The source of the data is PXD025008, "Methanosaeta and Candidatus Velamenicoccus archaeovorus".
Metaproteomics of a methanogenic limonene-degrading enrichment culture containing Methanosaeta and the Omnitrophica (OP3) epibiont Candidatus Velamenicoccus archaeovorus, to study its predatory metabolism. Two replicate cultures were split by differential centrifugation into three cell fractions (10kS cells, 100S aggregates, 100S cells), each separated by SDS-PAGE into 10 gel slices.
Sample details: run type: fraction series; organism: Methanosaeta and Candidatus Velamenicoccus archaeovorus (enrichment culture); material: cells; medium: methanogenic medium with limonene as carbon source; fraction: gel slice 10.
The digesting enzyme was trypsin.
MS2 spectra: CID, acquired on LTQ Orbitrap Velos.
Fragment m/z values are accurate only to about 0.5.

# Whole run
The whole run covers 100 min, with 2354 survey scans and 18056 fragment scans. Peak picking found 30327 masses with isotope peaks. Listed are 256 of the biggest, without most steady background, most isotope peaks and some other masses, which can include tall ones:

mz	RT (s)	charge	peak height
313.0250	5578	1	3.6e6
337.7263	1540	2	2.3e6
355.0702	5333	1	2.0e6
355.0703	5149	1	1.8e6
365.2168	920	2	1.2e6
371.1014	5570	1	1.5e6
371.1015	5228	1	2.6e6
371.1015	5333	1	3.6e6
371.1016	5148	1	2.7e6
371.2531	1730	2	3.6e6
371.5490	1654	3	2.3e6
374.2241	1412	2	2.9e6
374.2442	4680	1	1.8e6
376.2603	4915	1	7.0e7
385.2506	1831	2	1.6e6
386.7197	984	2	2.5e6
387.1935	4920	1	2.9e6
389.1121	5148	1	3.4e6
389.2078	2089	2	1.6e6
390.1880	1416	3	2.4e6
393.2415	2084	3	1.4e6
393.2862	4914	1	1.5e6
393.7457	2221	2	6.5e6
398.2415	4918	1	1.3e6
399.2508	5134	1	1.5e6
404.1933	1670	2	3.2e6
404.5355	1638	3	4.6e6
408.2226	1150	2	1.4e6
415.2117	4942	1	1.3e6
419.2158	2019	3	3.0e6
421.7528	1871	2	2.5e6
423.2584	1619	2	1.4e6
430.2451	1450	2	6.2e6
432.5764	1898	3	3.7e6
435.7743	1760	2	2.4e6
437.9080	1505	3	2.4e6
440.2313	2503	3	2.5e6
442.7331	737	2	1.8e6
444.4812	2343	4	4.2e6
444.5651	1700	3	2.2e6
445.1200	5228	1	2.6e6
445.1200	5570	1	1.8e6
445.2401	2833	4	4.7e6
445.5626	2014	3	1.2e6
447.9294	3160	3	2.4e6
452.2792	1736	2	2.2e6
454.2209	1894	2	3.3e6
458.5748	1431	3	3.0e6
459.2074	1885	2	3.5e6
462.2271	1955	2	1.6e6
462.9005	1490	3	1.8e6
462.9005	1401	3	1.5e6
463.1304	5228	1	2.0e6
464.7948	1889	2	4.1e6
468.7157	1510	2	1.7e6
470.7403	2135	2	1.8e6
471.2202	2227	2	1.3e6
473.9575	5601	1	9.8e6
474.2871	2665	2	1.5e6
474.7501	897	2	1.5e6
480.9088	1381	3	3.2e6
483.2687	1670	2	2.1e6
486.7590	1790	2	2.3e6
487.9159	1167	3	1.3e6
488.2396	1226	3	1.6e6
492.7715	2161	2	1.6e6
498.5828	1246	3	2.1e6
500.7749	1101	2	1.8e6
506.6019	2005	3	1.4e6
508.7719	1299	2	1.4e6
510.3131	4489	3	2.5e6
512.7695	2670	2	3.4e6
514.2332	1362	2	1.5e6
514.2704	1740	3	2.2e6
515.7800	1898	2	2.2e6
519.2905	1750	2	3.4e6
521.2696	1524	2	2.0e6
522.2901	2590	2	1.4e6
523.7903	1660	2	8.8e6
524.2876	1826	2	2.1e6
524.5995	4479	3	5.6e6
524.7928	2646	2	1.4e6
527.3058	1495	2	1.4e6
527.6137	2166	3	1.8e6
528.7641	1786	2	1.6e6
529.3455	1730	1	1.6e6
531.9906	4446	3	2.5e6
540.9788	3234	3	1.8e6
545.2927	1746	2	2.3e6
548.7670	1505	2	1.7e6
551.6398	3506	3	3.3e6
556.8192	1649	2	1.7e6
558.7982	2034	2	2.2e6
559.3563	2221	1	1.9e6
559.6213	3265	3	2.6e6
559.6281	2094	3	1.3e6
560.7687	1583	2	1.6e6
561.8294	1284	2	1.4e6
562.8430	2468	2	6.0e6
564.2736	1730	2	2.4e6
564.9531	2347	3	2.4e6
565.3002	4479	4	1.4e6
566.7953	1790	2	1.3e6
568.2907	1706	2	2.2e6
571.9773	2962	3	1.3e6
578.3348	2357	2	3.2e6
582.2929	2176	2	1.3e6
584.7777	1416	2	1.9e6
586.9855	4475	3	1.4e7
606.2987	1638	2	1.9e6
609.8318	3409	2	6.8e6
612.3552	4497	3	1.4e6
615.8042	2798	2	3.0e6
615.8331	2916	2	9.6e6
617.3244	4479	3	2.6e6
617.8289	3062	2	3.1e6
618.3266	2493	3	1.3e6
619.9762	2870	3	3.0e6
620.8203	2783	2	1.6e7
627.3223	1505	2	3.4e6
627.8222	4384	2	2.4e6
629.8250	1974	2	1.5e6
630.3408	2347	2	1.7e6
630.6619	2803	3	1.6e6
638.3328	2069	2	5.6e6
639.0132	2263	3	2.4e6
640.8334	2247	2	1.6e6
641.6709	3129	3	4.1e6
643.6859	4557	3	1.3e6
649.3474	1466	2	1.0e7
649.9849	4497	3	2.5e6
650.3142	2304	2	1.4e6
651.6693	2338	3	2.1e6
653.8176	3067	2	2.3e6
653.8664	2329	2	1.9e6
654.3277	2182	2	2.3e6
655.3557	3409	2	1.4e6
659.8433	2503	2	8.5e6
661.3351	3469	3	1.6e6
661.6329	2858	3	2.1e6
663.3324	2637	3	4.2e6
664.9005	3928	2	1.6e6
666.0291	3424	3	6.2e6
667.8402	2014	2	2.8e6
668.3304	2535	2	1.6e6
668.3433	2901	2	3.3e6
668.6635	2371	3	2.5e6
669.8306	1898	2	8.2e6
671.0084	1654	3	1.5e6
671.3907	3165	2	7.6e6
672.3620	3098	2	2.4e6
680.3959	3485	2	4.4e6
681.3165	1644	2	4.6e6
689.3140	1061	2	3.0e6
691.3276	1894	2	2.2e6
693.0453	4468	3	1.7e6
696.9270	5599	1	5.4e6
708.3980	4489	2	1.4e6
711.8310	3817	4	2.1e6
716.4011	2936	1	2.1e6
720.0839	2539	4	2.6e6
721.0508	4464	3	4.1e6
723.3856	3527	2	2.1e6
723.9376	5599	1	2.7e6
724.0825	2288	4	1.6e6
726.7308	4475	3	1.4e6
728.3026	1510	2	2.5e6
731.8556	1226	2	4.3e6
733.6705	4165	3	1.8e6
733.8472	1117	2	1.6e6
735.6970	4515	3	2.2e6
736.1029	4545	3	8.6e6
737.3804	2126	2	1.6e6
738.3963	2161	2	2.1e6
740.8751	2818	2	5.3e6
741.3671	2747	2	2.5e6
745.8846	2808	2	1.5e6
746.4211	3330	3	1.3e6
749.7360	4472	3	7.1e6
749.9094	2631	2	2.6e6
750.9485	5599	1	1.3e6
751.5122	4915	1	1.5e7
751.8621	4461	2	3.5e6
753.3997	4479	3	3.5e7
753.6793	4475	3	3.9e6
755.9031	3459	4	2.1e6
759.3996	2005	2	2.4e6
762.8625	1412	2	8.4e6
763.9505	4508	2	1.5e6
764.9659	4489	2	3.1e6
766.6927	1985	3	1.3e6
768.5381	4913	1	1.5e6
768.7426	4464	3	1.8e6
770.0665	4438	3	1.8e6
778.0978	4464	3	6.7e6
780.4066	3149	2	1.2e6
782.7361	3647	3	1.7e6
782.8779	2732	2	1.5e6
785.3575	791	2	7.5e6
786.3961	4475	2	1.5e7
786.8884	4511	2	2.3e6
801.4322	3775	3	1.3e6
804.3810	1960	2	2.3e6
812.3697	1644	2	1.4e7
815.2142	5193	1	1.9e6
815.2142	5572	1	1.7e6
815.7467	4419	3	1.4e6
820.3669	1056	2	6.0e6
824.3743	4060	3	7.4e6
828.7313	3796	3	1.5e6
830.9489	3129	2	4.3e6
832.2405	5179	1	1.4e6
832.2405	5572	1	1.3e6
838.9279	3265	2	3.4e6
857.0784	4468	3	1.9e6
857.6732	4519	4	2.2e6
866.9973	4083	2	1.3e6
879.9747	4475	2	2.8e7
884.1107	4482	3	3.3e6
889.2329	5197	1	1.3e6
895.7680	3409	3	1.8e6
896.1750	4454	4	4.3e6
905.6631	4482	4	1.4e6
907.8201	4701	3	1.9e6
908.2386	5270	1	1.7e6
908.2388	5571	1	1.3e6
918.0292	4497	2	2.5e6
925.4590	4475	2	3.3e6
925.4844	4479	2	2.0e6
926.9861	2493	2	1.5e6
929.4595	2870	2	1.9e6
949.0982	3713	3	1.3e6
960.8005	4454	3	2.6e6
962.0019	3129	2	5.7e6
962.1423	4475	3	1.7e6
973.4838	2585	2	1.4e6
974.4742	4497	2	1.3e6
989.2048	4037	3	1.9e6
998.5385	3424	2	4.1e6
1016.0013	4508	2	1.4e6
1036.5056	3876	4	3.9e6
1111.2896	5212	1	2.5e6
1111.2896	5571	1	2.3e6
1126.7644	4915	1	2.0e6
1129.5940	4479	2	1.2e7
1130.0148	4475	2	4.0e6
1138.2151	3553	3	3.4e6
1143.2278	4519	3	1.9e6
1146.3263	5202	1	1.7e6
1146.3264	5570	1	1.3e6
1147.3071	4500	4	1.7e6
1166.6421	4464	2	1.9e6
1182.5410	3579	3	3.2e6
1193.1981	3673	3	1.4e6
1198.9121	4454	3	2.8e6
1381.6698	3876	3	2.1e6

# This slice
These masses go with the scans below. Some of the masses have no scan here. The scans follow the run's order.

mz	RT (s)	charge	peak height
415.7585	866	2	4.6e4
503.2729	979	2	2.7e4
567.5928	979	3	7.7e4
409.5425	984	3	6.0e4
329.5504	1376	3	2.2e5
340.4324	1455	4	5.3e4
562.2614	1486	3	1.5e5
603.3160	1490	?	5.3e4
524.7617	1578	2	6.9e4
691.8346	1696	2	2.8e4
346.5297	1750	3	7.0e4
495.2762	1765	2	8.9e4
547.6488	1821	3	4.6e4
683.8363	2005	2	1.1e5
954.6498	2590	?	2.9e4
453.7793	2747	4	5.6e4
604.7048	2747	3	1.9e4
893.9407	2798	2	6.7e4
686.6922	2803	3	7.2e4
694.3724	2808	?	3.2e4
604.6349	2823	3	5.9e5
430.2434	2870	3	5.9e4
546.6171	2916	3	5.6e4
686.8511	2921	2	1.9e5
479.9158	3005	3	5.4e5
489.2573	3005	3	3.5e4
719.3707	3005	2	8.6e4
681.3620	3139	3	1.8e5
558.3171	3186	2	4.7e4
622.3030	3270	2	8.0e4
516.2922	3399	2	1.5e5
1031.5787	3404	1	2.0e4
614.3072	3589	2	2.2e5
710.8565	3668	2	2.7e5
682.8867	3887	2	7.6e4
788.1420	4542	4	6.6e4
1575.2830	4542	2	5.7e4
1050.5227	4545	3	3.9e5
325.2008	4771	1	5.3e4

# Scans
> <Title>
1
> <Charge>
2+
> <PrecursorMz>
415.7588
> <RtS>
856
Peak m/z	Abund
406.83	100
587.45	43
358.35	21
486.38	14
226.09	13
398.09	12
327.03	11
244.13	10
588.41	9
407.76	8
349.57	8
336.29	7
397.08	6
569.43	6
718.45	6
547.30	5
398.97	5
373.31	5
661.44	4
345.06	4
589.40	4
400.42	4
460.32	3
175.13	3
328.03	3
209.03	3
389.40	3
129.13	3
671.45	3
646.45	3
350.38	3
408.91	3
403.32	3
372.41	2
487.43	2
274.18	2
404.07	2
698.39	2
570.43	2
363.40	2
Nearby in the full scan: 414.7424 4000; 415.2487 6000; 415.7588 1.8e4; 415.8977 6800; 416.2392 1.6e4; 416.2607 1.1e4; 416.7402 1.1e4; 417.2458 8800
Identified fragments: [(175.13, "y1"), (226.09, "b2-H2O"), (244.13, "b2"), (274.18, "y2"), (358.35, "y6^2"), (373.31, "y3"), (406.83, "precursor-H2O^2"), (486.38, "y4"), (487.43, "y4 iso1"), (569.43, "y5-H2O"), (587.45, "y5"), (588.41, "y5 iso1")]
Proposed peptide: DKTLVVR
Assignment confidence: 99%

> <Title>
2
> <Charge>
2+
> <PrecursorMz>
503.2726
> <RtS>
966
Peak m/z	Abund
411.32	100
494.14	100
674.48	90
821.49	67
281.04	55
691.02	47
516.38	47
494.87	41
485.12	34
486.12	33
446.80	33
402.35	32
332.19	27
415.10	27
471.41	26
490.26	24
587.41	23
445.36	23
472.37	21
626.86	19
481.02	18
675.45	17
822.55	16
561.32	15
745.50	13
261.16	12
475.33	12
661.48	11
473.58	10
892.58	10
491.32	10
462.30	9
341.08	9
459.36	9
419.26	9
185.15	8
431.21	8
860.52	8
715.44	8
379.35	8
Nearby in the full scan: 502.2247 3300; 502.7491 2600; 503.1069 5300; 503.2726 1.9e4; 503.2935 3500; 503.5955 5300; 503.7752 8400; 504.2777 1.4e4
Identified fragments: [(185.15, "b2"), (261.16, "y2"), (332.19, "b3 or y3"), (411.32, "y8^2"), (419.26, "b4"), (445.36, "y4"), (446.80, "y9^2"), (462.30, "a5"), (490.26, "b5"), (491.32, "b5 iso1"), (494.14, "precursor-H2O^2"), (516.38, "y5"), (561.32, "b6"), (587.41, "y6"), (674.48, "y7"), (675.45, "y7 iso1"), (745.50, "b8"), (821.49, "y8"), (822.55, "y8 iso1"), (892.58, "y9")]
Proposed peptide: LAM[Oxidation]SAALANK
Assignment confidence: 99%

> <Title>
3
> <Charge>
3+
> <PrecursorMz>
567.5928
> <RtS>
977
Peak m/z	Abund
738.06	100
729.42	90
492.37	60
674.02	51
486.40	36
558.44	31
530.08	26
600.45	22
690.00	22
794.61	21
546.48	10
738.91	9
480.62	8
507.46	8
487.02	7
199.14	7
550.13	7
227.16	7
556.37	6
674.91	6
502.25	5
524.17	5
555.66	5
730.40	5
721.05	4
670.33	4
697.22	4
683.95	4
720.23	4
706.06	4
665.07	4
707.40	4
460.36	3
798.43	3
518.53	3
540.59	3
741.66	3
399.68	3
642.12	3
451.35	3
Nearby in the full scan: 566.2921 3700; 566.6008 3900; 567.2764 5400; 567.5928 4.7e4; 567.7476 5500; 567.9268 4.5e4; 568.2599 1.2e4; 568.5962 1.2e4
Identified fragments: [(199.14, "a2"), (227.16, "b2"), (399.68, "y7^2"), (480.62, "b9^2"), (492.37, "y13^3"), (502.25, "b4"), (507.46, "y9^2 or b10-H2O^2"), (530.08, "y14^3"), (600.45, "y11^2"), (674.02, "y12^2"), (738.06, "y13^2"), (794.61, "y14^2"), (798.43, "y7")]
Proposed peptide: ILQM[Oxidation]ADNTGANDEHR
Assignment confidence: 99%

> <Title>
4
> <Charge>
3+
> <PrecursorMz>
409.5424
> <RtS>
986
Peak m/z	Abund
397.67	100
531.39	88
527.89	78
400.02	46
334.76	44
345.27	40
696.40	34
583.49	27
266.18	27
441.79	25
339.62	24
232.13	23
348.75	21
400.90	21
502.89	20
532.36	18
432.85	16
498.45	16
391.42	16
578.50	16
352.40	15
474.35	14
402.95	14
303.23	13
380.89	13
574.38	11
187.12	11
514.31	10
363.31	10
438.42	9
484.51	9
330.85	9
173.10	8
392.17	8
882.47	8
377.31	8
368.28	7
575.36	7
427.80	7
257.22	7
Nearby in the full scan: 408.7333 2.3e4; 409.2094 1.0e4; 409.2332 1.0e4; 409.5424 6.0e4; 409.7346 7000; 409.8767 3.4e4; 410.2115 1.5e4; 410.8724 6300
Identified fragments: [(173.10, "b2"), (232.13, "y2"), (266.18, "y5^2"), (345.27, "y3"), (348.75, "b7^2"), (352.40, "y10^3"), (368.28, "b8-H2O^2"), (377.31, "b8^2"), (432.85, "b9-H2O^2"), (441.79, "b9^2"), (474.35, "y4"), (498.45, "b10^2"), (514.31, "y5-NH3"), (527.89, "y10^2"), (531.39, "y5"), (532.36, "y5 iso1"), (578.50, "y11^2"), (696.40, "b7"), (882.47, "b9")]
Proposed peptide: ATTHEGVGEIGR
Assignment confidence: 99%

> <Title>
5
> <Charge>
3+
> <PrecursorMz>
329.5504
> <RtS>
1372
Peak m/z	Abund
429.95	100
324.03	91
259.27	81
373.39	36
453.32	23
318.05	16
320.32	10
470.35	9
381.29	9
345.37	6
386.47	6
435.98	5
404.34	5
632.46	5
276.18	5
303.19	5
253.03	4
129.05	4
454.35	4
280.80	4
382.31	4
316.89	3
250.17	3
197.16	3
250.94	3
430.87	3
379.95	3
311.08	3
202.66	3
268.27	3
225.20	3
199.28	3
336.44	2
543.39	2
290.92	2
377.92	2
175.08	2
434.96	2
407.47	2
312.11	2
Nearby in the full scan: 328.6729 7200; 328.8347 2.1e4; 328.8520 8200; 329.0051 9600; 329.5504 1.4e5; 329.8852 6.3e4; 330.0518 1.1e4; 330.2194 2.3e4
Identified fragments: [(175.08, "y1"), (259.27, "y4^2"), (303.19, "y2"), (316.89, "y5^2"), (324.03, "precursor-H2O^3"), (373.39, "y6^2"), (404.34, "y3"), (429.95, "y7^2"), (453.32, "b4-NH3"), (454.35, "b4-NH3 iso1"), (470.35, "b4"), (632.46, "y5")]
Proposed peptide: KLIDLTKR
Assignment confidence: 65%
Other contenders: KIIDLTKR [35%]
The I/L forms fit the peaks equally well.

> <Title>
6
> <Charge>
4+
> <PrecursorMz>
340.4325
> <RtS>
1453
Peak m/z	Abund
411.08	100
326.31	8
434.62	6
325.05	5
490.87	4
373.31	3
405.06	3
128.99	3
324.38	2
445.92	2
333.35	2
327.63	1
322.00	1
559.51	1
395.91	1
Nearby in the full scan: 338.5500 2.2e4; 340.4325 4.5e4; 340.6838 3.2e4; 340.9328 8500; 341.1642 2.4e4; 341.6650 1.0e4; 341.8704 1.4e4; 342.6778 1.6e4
Identified fragments: [(128.99, "b2"), (373.31, "y9^3"), (411.08, "y10^3"), (490.87, "y8^2")]
Proposed peptide: GAIHLSDENFKK
Assignment confidence: 95%

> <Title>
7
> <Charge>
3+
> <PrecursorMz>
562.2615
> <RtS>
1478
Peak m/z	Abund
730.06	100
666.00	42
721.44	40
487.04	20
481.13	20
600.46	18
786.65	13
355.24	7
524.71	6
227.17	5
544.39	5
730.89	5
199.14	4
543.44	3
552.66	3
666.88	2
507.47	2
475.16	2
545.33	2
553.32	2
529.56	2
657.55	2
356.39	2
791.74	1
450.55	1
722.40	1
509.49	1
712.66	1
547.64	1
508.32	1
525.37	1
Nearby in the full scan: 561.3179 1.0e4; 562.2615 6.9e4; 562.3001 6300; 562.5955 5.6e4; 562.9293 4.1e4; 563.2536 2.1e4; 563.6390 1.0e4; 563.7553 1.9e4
Against scan 3, this peptide measures about 15.99 Da lighter. Shared peaks include scan 3's b2 and y11^2. Moved by the same mass, divided by the ion's charge: scan 3's y12^2 to 666.00, y13^2 to 730.06, y13^3 to 487.04, y14^2 to 786.65, y14^3 to 524.71.
Identified fragments: [(199.14, "a2"), (227.17, "b2"), (355.24, "b3"), (356.39, "b3 iso1"), (481.13, "y13-H2O^3"), (487.04, "y13^3"), (507.47, "y9^2"), (524.71, "y14^3"), (600.46, "y11^2"), (666.00, "y12^2"), (730.06, "y13^2"), (786.65, "y14^2")]
Proposed peptide: ILQMADNTGANDEHR
Assignment confidence: 90%

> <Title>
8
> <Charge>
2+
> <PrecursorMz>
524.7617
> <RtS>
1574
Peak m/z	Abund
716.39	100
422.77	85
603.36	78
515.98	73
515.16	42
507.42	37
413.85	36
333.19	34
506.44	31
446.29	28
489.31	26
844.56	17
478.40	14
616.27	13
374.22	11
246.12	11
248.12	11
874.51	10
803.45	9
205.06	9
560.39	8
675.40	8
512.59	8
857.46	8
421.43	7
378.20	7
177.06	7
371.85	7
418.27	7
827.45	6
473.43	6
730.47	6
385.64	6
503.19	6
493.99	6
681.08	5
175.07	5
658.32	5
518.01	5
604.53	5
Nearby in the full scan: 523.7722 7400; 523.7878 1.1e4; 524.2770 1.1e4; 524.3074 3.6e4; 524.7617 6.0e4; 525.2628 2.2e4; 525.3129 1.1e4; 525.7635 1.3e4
Identified fragments: [(175.07, "y1"), (177.06, "a2"), (205.06, "b2"), (246.12, "y2"), (333.19, "b3"), (374.22, "y3"), (418.27, "a4"), (422.77, "y7^2"), (446.29, "b4"), (489.31, "y4"), (515.98, "precursor-H2O^2"), (560.39, "b5"), (603.36, "y5"), (604.53, "y5 iso1"), (658.32, "b6-NH3"), (675.40, "b6"), (716.39, "y6"), (803.45, "b7"), (827.45, "y7-NH3"), (844.56, "y7"), (857.46, "b8-NH3"), (874.51, "b8")]
Proposed peptide: GFQINDQAR
Assignment confidence: 99%

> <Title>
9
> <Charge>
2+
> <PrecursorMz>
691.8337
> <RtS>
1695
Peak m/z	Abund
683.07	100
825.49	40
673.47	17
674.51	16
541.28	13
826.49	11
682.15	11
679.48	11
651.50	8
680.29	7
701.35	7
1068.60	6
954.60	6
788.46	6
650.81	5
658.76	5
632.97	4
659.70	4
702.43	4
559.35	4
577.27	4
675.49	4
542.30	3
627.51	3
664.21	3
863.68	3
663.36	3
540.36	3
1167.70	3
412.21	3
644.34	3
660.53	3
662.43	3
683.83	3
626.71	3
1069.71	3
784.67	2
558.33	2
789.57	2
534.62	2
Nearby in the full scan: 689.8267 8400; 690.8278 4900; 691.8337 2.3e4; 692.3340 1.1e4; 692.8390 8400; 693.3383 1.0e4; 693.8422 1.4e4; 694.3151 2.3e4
Identified fragments: [(412.21, "b4-NH3"), (540.36, "b5-H2O"), (541.28, "b5-NH3"), (542.30, "b5-NH3 iso1"), (558.33, "b5"), (683.07, "precursor-H2O^2"), (825.49, "y7"), (826.49, "y7 iso1"), (954.60, "y8"), (1068.60, "y9"), (1069.71, "y9 iso1"), (1167.70, "y10")]
Proposed peptide: QSVNEPM[Oxidation]YTGLK
Assignment confidence: 90%

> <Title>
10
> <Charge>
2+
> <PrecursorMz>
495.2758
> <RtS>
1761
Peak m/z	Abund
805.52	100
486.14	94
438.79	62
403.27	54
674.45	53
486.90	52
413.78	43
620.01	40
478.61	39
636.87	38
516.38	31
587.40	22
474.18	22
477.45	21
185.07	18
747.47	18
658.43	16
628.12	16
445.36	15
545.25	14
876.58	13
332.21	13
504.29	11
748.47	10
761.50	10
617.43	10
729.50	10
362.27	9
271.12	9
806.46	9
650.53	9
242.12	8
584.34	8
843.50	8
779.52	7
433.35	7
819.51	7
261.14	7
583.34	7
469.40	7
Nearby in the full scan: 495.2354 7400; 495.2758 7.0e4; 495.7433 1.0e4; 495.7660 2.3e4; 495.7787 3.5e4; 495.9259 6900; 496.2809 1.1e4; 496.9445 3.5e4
Against scan 2, the neutral mass is about 15.99 Da lighter. Recurring here: that scan's b2, y2, y4, y5, y6 and y7. Shifted by that mass: that scan's b4 to 403.27, b5 to 474.18, b6 to 545.25, b8 to 729.50, y8 to 805.52.
Identified fragments: [(185.07, "b2"), (261.14, "y2"), (332.21, "y3"), (403.27, "b4"), (438.79, "y9^2"), (445.36, "y4"), (474.18, "b5"), (486.14, "precursor-H2O^2"), (516.38, "y5"), (545.25, "b6"), (587.40, "y6"), (658.43, "b7"), (674.45, "y7"), (729.50, "b8"), (805.52, "y8"), (806.46, "y8 iso1"), (843.50, "b9"), (876.58, "y9")]
Proposed peptide: LAMSAALANK
Assignment confidence: 99%

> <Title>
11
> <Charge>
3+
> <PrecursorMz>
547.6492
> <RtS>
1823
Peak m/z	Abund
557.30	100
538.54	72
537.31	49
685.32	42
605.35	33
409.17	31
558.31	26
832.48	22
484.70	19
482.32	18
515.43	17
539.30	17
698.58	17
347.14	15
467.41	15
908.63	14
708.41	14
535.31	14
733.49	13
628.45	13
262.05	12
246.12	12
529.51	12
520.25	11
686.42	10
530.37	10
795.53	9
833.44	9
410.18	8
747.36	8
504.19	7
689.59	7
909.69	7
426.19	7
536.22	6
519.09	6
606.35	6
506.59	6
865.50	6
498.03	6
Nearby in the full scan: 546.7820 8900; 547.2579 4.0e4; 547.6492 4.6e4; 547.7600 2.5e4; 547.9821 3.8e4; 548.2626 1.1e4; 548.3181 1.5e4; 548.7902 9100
Identified fragments: [(246.12, "y2"), (467.41, "y8^2"), (482.32, "b4"), (504.19, "y4"), (519.09, "b9^2"), (605.35, "y5"), (606.35, "y5 iso1"), (689.59, "b12-H2O^2"), (698.58, "b12^2"), (708.41, "b6"), (733.49, "y6"), (795.53, "b7"), (908.63, "b8"), (909.69, "b8 iso1")]
Proposed peptide: RVLLPESIKTEEAR
Assignment confidence: 95%

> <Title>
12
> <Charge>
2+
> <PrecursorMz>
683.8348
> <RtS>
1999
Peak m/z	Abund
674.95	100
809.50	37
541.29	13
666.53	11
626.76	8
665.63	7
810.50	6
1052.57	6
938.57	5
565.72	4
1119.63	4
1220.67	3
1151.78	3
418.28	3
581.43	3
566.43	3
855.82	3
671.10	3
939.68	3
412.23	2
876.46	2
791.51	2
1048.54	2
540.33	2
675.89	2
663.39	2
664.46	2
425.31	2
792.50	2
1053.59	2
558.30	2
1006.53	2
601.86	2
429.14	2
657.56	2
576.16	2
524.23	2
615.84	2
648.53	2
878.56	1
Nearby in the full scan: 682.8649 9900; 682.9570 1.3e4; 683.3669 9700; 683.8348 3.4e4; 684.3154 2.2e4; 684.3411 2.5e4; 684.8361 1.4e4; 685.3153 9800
Against scan 9, the neutral mass is about 16.00 Da lighter. Shared peaks include scan 9's b5. Shifted by that mass: that scan's y7 to 809.50, y8 to 938.57, y9 to 1052.57, y10 to 1151.78.
Identified fragments: [(412.23, "b4-NH3"), (418.28, "y4"), (540.33, "b5-H2O"), (541.29, "b5-NH3"), (558.30, "b5"), (581.43, "y5"), (674.95, "precursor-H2O^2"), (791.51, "y7-H2O"), (809.50, "y7"), (810.50, "y7 iso1"), (938.57, "y8"), (939.68, "y8 iso1"), (1052.57, "y9"), (1053.59, "y9 iso1"), (1151.78, "y10")]
Proposed peptide: QSVNEPMYTGLK
Assignment confidence: 99%

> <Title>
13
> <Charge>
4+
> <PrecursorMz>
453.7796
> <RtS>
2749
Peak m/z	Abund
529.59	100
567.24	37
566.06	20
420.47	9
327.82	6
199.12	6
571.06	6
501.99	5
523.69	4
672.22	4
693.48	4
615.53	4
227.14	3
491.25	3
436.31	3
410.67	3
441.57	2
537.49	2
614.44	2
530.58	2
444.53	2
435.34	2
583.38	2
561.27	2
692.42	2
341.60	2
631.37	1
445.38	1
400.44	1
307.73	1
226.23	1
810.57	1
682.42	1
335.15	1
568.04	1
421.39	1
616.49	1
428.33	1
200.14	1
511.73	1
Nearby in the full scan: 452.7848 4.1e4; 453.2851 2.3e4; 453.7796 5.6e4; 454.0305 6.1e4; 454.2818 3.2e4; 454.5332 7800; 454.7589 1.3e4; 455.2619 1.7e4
Identified fragments: [(199.12, "a2"), (227.14, "b2"), (410.67, "y12^3"), (420.47, "y8^2"), (491.25, "y14^3"), (501.99, "y9^2"), (529.59, "y15^3"), (537.49, "y10^2"), (566.06, "y11^2"), (567.24, "y16^3"), (614.44, "y6"), (615.53, "y12^2"), (672.22, "y13^2")]
Proposed peptide: LIDKLVGAYPKPSLVAK
Assignment confidence: 99%

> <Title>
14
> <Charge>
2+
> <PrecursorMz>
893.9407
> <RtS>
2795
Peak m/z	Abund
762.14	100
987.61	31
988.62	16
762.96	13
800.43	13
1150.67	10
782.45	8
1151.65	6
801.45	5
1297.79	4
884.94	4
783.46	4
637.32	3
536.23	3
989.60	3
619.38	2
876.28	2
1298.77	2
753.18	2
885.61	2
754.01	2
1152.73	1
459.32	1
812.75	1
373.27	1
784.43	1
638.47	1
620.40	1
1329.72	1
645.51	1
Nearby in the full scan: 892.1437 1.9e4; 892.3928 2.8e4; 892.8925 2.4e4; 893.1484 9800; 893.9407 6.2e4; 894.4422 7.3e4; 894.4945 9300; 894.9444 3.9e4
Identified fragments: [(459.32, "y4"), (619.38, "b5-H2O"), (637.32, "b5"), (638.47, "b5 iso1"), (645.51, "y6"), (753.18, "y14-H2O^2"), (762.14, "y14^2"), (782.45, "b6-H2O"), (800.43, "b6"), (801.45, "b6 iso1"), (884.94, "precursor-H2O^2"), (987.61, "y10"), (988.62, "y10 iso1"), (1150.67, "y11"), (1151.65, "y11 iso1"), (1297.79, "y12"), (1298.77, "y12 iso1")]
Proposed peptide: YTPQFYPGSTSVGINR
Assignment confidence: 90%

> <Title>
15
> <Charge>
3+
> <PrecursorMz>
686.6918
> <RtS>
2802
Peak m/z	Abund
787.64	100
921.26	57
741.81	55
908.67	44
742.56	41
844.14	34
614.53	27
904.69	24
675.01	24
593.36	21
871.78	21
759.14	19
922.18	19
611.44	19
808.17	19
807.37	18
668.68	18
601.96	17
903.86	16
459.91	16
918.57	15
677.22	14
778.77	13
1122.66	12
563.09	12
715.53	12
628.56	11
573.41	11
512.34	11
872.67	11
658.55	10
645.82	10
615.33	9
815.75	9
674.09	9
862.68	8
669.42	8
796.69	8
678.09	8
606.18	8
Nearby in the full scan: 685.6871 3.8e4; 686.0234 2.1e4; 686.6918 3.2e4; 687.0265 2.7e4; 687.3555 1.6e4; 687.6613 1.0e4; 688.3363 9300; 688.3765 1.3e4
Identified fragments: [(459.91, "y8^2"), (593.36, "y5"), (601.96, "y10^2"), (606.18, "y16^3"), (658.55, "y11^2"), (675.01, "b12-H2O^2"), (715.53, "y12^2"), (759.14, "y13^2"), (787.64, "y14^2"), (844.14, "y15^2"), (908.67, "y16^2"), (918.57, "y8")]
Proposed peptide: EIEIGSNLRQPEVSIAM[Oxidation]R
Assignment confidence: 99%

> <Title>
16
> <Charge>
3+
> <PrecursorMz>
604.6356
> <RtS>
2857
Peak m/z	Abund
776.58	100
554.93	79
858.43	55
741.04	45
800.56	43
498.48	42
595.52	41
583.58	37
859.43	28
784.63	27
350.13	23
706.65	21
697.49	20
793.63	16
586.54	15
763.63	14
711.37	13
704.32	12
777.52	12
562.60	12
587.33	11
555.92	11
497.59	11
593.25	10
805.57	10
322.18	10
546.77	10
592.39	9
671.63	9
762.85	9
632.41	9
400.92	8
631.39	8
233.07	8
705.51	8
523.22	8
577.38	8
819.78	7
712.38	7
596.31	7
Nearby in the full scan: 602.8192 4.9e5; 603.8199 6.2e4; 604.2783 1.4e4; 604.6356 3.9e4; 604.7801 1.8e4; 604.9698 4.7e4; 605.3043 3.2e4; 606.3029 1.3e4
Identified fragments: [(554.93, "y9^2"), (577.38, "a6"), (697.49, "y12^2"), (704.32, "b7"), (741.04, "y13^2"), (762.85, "b14^2"), (800.56, "y6"), (819.78, "b15^2")]
Proposed peptide: MVTSGEVPPNPMFHLR
Assignment confidence: 90%

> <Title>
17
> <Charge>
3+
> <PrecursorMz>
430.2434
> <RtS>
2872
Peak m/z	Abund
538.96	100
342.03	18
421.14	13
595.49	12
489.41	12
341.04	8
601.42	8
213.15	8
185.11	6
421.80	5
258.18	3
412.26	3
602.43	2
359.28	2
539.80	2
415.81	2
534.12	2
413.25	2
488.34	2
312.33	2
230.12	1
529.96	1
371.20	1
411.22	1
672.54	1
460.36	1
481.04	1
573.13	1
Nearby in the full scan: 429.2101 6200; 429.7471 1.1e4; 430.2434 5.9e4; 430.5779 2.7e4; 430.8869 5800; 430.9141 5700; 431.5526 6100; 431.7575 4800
Identified fragments: [(185.11, "a2"), (213.15, "b2"), (342.03, "b6^2"), (415.81, "y7^2"), (489.41, "y8^2"), (538.96, "y9^2"), (595.49, "y10^2")]
Proposed peptide: VLVFSHGFNIR
Assignment confidence: 99%

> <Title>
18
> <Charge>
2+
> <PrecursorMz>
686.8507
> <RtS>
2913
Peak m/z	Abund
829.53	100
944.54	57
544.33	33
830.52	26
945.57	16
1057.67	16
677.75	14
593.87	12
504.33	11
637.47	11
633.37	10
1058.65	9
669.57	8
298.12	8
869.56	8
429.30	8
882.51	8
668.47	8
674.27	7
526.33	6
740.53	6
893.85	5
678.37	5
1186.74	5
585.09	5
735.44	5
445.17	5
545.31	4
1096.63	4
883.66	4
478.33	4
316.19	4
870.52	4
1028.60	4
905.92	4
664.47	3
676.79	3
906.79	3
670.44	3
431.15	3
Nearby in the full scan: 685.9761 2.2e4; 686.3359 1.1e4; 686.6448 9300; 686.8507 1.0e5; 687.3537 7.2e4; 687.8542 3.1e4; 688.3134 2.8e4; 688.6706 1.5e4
Identified fragments: [(298.12, "b3-H2O"), (316.19, "b3"), (429.30, "b4"), (504.33, "y4"), (526.33, "b5-H2O"), (544.33, "b5"), (545.31, "b5 iso1"), (593.87, "y10^2"), (633.37, "y5"), (637.47, "y11^2"), (677.75, "precursor-H2O^2"), (740.53, "b7"), (829.53, "y7"), (830.52, "y7 iso1"), (869.56, "b8"), (870.52, "b8 iso1"), (944.54, "y8"), (945.57, "y8 iso1"), (1057.67, "y9"), (1058.65, "y9 iso1"), (1186.74, "y10")]
Proposed peptide: VSELDPVESLER
Assignment confidence: 99%

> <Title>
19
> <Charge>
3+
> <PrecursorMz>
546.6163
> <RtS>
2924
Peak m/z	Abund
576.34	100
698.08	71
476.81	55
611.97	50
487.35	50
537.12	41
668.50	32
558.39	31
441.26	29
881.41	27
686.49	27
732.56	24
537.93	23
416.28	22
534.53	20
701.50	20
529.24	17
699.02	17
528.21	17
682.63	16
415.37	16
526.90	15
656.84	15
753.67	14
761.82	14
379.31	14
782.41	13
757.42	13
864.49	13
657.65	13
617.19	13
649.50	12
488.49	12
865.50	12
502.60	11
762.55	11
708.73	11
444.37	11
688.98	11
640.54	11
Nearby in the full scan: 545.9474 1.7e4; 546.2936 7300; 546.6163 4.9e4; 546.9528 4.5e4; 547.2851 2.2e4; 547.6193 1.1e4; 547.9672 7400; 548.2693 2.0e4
Identified fragments: [(379.31, "y7^2"), (416.28, "y3"), (441.26, "b7^2"), (476.81, "b8^2"), (487.35, "y4"), (488.49, "y4 iso1"), (558.39, "y5"), (576.34, "b10^2"), (611.97, "b11^2"), (668.50, "b12^2"), (686.49, "y6"), (732.56, "b13^2"), (757.42, "y7"), (782.41, "b6"), (881.41, "b7")]
Proposed peptide: DRYEFAVAQAALQR
Assignment confidence: 99%

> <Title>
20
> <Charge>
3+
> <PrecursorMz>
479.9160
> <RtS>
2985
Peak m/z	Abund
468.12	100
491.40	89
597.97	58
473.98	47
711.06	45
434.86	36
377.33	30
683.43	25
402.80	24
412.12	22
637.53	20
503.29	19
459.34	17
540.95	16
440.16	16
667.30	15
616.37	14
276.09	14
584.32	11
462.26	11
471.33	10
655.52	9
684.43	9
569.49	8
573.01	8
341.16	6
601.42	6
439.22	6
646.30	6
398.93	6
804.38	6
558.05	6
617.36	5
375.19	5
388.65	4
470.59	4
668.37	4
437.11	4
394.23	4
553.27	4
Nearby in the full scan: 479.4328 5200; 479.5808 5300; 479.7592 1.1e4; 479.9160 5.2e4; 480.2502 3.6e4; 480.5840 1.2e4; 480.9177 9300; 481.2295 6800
Identified fragments: [(276.09, "y2"), (341.16, "b4-NH3"), (377.33, "y6^2"), (402.80, "b8-H2O^2"), (412.12, "b8^2"), (434.86, "y7^2"), (439.22, "b5-H2O"), (440.16, "b5-NH3"), (459.34, "b9-H2O^2"), (468.12, "b9^2"), (473.98, "precursor-H2O^3"), (491.40, "y8^2"), (503.29, "y4"), (540.95, "y9^2"), (553.27, "b6-NH3"), (569.49, "y10^2"), (597.97, "y11^2"), (616.37, "y5"), (617.36, "y5 iso1"), (637.53, "b12-H2O^2"), (655.52, "y12^2"), (667.30, "b7-H2O"), (668.37, "b7-H2O iso1"), (804.38, "b8-H2O")]
Proposed peptide: QDGGVIDHILNEK
Assignment confidence: 99%

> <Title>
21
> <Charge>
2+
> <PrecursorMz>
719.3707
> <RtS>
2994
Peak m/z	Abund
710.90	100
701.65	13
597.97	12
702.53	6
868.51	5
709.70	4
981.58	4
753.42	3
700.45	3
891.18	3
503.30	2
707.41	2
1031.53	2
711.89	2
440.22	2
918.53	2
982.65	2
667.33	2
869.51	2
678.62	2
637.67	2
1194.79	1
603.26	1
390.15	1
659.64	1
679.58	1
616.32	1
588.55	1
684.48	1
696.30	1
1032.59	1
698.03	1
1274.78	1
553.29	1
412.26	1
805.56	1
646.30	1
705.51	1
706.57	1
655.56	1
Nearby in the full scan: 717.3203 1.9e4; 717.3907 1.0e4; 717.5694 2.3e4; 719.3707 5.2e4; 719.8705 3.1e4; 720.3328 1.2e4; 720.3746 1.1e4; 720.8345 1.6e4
Identified fragments: [(503.30, "y4"), (597.97, "y11^2"), (753.42, "y6"), (868.51, "y7"), (869.51, "y7 iso1"), (981.58, "y8"), (982.65, "y8 iso1"), (1031.53, "b10-NH3"), (1032.59, "b10-NH3 iso1")]
Proposed peptide: QDGGVIDHILNEK
Assignment confidence: 99%

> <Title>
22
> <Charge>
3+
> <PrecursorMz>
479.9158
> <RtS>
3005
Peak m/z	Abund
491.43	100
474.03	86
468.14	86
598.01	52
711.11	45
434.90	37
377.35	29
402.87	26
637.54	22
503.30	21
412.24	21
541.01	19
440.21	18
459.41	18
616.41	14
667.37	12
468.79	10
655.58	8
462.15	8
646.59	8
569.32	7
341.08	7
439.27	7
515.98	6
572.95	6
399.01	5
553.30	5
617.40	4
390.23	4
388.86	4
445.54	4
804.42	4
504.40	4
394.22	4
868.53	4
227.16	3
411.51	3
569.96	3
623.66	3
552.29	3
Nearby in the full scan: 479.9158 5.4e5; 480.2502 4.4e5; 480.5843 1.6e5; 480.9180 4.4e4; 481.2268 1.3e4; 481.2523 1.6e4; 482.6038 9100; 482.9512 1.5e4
The same precursor as scan 20 and at about the same time. The peaks in common include that scan's y5, y6^2, y7^2, y8^2, y9^2, y10^2, y11^2 and y12^2.
Identified fragments: [(227.16, "b2-NH3"), (341.08, "b4-NH3"), (377.35, "y6^2"), (390.23, "y3"), (402.87, "b8-H2O^2"), (434.90, "y7^2"), (439.27, "b5-H2O"), (440.21, "b5-NH3"), (459.41, "b9-H2O^2"), (468.14, "b9^2"), (474.03, "precursor-H2O^3"), (491.43, "y8^2"), (503.30, "y4"), (504.40, "y4 iso1"), (541.01, "y9^2"), (552.29, "b6-H2O"), (553.30, "b6-NH3"), (569.32, "y10^2"), (598.01, "y11^2"), (616.41, "y5"), (617.40, "y5 iso1"), (637.54, "b12-H2O^2"), (655.58, "y12^2"), (667.37, "b7-H2O"), (804.42, "b8-H2O"), (868.53, "y7")]
Proposed peptide: QDGGVIDHILNEK
Assignment confidence: 99%

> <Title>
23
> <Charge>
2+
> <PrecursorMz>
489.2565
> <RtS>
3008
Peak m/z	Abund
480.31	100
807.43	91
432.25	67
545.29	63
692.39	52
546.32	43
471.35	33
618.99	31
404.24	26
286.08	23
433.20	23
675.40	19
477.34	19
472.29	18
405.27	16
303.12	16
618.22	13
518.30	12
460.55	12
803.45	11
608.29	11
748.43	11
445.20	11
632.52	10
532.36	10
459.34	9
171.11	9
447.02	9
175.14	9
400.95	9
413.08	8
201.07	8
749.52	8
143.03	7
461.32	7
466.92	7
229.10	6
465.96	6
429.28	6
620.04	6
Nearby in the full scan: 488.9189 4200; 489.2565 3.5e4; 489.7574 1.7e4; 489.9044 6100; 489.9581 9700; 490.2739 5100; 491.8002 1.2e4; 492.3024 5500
Identified fragments: [(143.03, "a2"), (171.11, "b2"), (175.14, "y1"), (286.08, "b3"), (303.12, "y2"), (404.24, "y6^2"), (432.25, "y3"), (480.31, "precursor-H2O^2"), (518.30, "a5"), (545.29, "y4"), (675.40, "b6"), (692.39, "y5"), (803.45, "b7"), (807.43, "y6")]
Proposed peptide: GLDFLEQR
Assignment confidence: 99%

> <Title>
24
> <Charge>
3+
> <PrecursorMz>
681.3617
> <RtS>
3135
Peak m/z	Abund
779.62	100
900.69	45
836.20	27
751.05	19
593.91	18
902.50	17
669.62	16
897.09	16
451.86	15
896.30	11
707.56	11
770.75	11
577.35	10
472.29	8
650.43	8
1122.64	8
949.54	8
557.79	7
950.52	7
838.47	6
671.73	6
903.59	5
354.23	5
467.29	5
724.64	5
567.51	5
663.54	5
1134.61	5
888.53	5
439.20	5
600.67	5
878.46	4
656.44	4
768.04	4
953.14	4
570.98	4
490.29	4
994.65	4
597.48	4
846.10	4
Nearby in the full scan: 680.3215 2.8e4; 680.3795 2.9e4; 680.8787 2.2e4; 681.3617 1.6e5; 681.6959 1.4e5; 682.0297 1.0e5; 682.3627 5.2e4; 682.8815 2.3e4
Compared with scan 15, this peptide measures about 15.99 Da lighter. Moved by the same mass, divided by the ion's charge: scan 15's y5 to 577.35, y8 to 902.50, y8^2 to 451.86, y10^2 to 593.91, y11^2 to 650.43.
Identified fragments: [(354.23, "b3-H2O"), (451.86, "y8^2"), (467.29, "b4-H2O"), (472.29, "y4-H2O or y12^3"), (490.29, "y4"), (557.79, "y15^3"), (570.98, "b10^2"), (577.35, "y5"), (593.91, "y10^2"), (650.43, "y11^2"), (707.56, "y12^2"), (751.05, "y13^2"), (768.04, "b14-H2O^2"), (770.75, "y14-H2O^2 or y14-NH3^2"), (779.62, "y14^2"), (836.20, "y15^2"), (838.47, "b8-H2O"), (900.69, "y16^2"), (902.50, "y8"), (903.59, "y8 iso1"), (1122.64, "b10-H2O")]
Proposed peptide: EIEIGSNLRQPEVSIAMR
Assignment confidence: 99%

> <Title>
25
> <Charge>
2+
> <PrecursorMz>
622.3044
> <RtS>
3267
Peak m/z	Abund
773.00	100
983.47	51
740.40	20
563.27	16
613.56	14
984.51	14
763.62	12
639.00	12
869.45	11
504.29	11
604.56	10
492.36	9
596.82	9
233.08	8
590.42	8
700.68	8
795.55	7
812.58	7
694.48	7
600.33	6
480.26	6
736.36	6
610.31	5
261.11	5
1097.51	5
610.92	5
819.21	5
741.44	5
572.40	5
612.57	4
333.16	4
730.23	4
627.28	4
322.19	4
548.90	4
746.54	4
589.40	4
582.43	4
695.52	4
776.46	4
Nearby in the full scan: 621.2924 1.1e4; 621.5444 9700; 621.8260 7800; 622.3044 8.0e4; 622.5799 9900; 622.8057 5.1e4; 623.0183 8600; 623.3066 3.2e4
Identified fragments: [(233.08, "a2"), (261.11, "b2"), (333.16, "y3"), (480.26, "y4"), (492.36, "y8^2"), (504.29, "b4"), (548.90, "y9^2"), (589.40, "a5"), (600.33, "b5-NH3"), (610.31, "y5-NH3"), (613.56, "precursor-H2O^2"), (627.28, "y5"), (736.36, "a6"), (740.40, "y6"), (741.44, "y6 iso1"), (746.54, "b6-H2O"), (869.45, "y7"), (983.47, "y8"), (984.51, "y8 iso1"), (1097.51, "b9")]
Proposed peptide: FLNEIFM[Oxidation]GEK
Assignment confidence: 99%

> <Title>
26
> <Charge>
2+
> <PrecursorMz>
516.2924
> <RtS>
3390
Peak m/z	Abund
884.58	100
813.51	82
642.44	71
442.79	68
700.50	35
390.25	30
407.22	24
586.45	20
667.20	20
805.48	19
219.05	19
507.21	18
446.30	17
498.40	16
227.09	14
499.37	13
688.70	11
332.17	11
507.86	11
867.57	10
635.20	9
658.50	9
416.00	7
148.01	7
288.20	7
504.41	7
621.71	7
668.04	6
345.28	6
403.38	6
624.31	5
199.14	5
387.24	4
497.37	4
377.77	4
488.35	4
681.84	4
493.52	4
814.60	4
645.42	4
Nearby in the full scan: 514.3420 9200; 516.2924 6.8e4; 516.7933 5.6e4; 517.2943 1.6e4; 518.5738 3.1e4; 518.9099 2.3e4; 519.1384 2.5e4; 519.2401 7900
Identified fragments: [(148.01, "y1"), (199.14, "a2"), (219.05, "y2"), (227.09, "b2"), (332.17, "y3"), (390.25, "b3"), (446.30, "y4"), (507.21, "precursor-H2O^2"), (586.45, "b5"), (624.31, "y6-H2O"), (642.44, "y6"), (700.50, "b6"), (805.48, "y7"), (813.51, "b7"), (814.60, "b7 iso1"), (867.57, "b8-NH3"), (884.58, "b8")]
Proposed peptide: LIYPVNIAE
Assignment confidence: 99%

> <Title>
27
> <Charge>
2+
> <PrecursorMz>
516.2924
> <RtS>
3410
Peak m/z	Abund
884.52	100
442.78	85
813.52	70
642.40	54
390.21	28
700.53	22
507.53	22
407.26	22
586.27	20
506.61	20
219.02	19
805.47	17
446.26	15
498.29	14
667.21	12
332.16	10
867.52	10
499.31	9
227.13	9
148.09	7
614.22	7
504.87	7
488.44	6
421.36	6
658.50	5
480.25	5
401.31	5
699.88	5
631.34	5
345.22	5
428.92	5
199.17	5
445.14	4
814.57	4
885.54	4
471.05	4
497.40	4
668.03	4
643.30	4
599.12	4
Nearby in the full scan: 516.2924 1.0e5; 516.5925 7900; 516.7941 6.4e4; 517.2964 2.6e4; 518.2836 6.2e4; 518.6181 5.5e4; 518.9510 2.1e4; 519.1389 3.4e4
The same precursor as scan 26 and at about the same time. Recurring here: scan 26's b7, b8, y1, y2, y3, y4, y6 and y7.
Identified fragments: [(148.09, "y1"), (199.17, "a2"), (219.02, "y2"), (227.13, "b2"), (332.16, "y3"), (390.21, "b3"), (446.26, "y4"), (507.53, "precursor-H2O^2"), (586.27, "b5"), (642.40, "y6"), (643.30, "y6 iso1"), (700.53, "b6"), (805.47, "y7"), (813.52, "b7"), (814.57, "b7 iso1"), (867.52, "b8-NH3"), (884.52, "b8"), (885.54, "b8 iso1")]
Proposed peptide: LIYPVNIAE
Assignment confidence: 99%

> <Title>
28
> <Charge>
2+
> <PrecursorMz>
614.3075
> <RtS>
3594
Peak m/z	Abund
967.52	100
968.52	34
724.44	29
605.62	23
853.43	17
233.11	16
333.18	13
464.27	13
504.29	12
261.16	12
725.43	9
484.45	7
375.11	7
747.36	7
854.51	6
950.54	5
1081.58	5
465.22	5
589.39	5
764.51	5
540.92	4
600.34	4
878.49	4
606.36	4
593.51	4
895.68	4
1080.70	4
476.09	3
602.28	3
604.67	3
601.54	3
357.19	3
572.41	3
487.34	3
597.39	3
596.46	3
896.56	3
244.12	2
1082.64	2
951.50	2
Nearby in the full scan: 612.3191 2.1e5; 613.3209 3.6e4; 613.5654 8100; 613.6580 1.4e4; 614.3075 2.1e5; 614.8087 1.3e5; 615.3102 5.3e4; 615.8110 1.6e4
Against scan 25, this peptide measures about 15.99 Da lighter. Recurring here: that scan's b2, b4 and y3. Moved by the same mass: that scan's b9 to 1081.58, y4 to 464.27, y6 to 724.44, y7 to 853.43, y8 to 967.52.
Identified fragments: [(233.11, "a2"), (261.16, "b2"), (333.18, "y3"), (357.19, "b3-H2O"), (375.11, "b3"), (464.27, "y4"), (465.22, "y4 iso1"), (484.45, "y8^2"), (487.34, "b4-NH3"), (504.29, "b4"), (540.92, "y9^2"), (589.39, "a5"), (600.34, "b5-NH3"), (605.62, "precursor-H2O^2"), (724.44, "y6"), (725.43, "y6 iso1"), (747.36, "b6-NH3"), (764.51, "b6"), (853.43, "y7"), (854.51, "y7 iso1"), (878.49, "b7-NH3"), (950.54, "y8-NH3"), (951.50, "y8-NH3 iso1"), (967.52, "y8"), (968.52, "y8 iso1"), (1080.70, "y9"), (1081.58, "b9"), (1082.64, "b9 iso1")]
Proposed peptide: FLNEIFMGEK
Assignment confidence: 99%

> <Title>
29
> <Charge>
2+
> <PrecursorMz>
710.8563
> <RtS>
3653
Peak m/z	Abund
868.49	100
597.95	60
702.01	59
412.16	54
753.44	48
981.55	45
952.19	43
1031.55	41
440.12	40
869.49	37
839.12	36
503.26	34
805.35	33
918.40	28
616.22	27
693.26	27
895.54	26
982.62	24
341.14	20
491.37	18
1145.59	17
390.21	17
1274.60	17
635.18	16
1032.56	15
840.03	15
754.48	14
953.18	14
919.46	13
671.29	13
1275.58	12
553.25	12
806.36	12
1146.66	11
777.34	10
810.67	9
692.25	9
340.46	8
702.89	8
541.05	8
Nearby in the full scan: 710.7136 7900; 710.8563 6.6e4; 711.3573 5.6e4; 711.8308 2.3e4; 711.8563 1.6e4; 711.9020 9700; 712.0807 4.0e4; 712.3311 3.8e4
Compared with scan 22, the neutral mass is about 17.03 Da lighter. The peaks in common include scan 22's y3, y4, y7, y8^2, y9^2 and y11^2.
Identified fragments: [(341.14, "b4"), (390.21, "y3"), (412.16, "a5"), (440.12, "b5"), (491.37, "y8^2"), (503.26, "y4"), (541.05, "y9^2"), (553.25, "b6"), (597.95, "y11^2"), (702.01, "precursor-H2O^2"), (753.44, "y6"), (754.48, "y6 iso1"), (777.34, "a8"), (805.35, "b8"), (806.36, "b8 iso1"), (868.49, "y7"), (869.49, "y7 iso1"), (918.40, "b9"), (919.46, "b9 iso1"), (981.55, "y8"), (982.62, "y8 iso1"), (1031.55, "b10"), (1032.56, "b10 iso1"), (1145.59, "b11"), (1146.66, "b11 iso1"), (1274.60, "b12"), (1275.58, "b12 iso1")]
Proposed peptide: [Gln->pyro-Glu]-QDGGVIDHILNEK
Assignment confidence: 99%

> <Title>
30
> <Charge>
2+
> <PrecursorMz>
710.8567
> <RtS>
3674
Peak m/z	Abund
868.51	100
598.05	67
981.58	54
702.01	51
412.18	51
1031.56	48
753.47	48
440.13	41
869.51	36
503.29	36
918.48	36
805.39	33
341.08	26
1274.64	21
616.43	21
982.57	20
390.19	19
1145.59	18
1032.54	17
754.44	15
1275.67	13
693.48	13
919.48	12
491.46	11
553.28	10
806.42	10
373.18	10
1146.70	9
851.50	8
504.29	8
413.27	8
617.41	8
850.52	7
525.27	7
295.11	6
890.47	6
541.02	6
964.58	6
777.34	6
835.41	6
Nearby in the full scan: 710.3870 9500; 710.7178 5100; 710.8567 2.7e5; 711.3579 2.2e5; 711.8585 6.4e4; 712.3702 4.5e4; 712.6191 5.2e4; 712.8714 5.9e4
Same precursor as scan 29 and at about the same time. Recurring here: that scan's y3, y4, y6, y7, y8, y8^2, y9^2 and y11^2.
Identified fragments: [(341.08, "b4"), (373.18, "y3-NH3"), (390.19, "y3"), (412.18, "a5"), (440.13, "b5"), (491.46, "y8^2"), (503.29, "y4"), (504.29, "y4 iso1"), (525.27, "a6"), (541.02, "y9^2"), (553.28, "b6"), (598.05, "y11^2"), (616.43, "y5"), (617.41, "y5 iso1"), (702.01, "precursor-H2O^2"), (753.47, "y6"), (754.44, "y6 iso1"), (777.34, "a8"), (805.39, "b8"), (806.42, "b8 iso1"), (850.52, "y7-H2O"), (851.50, "y7-NH3"), (868.51, "y7"), (869.51, "y7 iso1"), (890.47, "a9"), (918.48, "b9"), (919.48, "b9 iso1"), (964.58, "y8-NH3"), (981.58, "y8"), (982.57, "y8 iso1"), (1031.56, "b10"), (1032.54, "b10 iso1"), (1145.59, "b11"), (1146.70, "b11 iso1"), (1274.64, "b12"), (1275.67, "b12 iso1")]
Proposed peptide: [Gln->pyro-Glu]-QDGGVIDHILNEK
Assignment confidence: 99%

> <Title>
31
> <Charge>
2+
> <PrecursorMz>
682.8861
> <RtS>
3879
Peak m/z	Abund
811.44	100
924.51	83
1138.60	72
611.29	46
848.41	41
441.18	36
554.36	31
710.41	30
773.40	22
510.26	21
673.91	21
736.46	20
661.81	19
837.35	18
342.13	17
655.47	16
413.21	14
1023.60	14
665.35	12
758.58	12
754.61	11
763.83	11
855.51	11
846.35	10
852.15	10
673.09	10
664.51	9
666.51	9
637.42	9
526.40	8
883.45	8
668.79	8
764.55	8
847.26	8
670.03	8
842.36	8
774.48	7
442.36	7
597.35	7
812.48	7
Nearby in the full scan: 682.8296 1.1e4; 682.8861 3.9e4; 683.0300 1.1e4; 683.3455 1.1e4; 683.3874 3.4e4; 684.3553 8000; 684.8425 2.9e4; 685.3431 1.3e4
Identified fragments: [(342.13, "b3"), (413.21, "a4"), (441.18, "b4"), (442.36, "b4 iso1"), (510.26, "y4"), (526.40, "a5"), (554.36, "b5"), (611.29, "y5"), (637.42, "b6-H2O"), (655.47, "b6"), (673.91, "precursor-H2O^2"), (710.41, "y6"), (736.46, "b7-H2O"), (754.61, "b7"), (811.44, "y7"), (812.48, "y7 iso1"), (855.51, "b8"), (924.51, "y8"), (1023.60, "y9"), (1138.60, "y10")]
Proposed peptide: LIDVITVTDFTK
Assignment confidence: 99%

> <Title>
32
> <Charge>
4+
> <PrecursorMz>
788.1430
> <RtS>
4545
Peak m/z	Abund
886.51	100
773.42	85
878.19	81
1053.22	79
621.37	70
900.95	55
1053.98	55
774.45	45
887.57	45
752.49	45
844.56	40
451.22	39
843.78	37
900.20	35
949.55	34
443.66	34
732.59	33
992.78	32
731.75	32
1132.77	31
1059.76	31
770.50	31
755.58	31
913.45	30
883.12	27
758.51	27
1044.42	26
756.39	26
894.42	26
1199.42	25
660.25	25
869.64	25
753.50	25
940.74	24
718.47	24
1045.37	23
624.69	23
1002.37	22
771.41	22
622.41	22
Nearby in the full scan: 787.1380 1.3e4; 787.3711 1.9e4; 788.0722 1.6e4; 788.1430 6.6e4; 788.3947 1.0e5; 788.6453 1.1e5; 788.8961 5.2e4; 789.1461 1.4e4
Identified fragments: [(624.69, "y12^2"), (660.25, "b6"), (718.47, "y6"), (731.75, "y14^2"), (773.42, "b7"), (774.45, "b7 iso1"), (844.56, "b15^2"), (878.19, "y16^2"), (886.51, "y8"), (887.57, "y8 iso1"), (894.42, "b16^2"), (1002.37, "b18^2"), (1132.77, "b21^2")]
Proposed peptide: TDIESNIPLALDLYEVDTGGFPASLDDLR
Assignment confidence: 90%

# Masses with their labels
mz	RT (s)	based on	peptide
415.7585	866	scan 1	DKTLVVR
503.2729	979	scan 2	LAM[Oxidation]SAALANK
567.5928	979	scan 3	ILQM[Oxidation]ADNTGANDEHR
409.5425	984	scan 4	ATTHEGVGEIGR
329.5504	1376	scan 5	KLIDLTKR (I or L uncertain)
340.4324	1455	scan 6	GAIHLSDENFKK
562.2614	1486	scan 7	ILQMADNTGANDEHR
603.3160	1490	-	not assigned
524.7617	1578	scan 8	GFQINDQAR
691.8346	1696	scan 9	QSVNEPM[Oxidation]YTGLK
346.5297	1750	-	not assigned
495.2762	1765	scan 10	LAMSAALANK
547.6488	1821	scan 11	RVLLPESIKTEEAR
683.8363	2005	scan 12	QSVNEPMYTGLK
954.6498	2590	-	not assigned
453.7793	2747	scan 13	LIDKLVGAYPKPSLVAK
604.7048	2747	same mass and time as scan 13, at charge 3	LIDKLVGAYPKPSLVAK
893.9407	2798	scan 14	YTPQFYPGSTSVGINR
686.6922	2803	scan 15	EIEIGSNLRQPEVSIAM[Oxidation]R
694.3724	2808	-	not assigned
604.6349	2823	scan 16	MVTSGEVPPNPMFHLR
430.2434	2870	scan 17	VLVFSHGFNIR
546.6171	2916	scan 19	DRYEFAVAQAALQR
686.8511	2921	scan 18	VSELDPVESLER
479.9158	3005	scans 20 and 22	QDGGVIDHILNEK
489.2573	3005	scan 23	GLDFLEQR
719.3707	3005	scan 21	QDGGVIDHILNEK
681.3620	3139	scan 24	EIEIGSNLRQPEVSIAMR
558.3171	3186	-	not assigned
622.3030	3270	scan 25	FLNEIFM[Oxidation]GEK
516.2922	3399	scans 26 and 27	LIYPVNIAE
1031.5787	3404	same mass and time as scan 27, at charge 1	LIYPVNIAE
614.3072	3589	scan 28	FLNEIFMGEK
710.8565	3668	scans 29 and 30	[Gln->pyro-Glu]-QDGGVIDHILNEK
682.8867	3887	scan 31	LIDVITVTDFTK
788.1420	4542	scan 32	TDIESNIPLALDLYEVDTGGFPASLDDLR
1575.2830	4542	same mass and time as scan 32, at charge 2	TDIESNIPLALDLYEVDTGGFPASLDDLR
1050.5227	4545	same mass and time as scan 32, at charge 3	TDIESNIPLALDLYEVDTGGFPASLDDLR
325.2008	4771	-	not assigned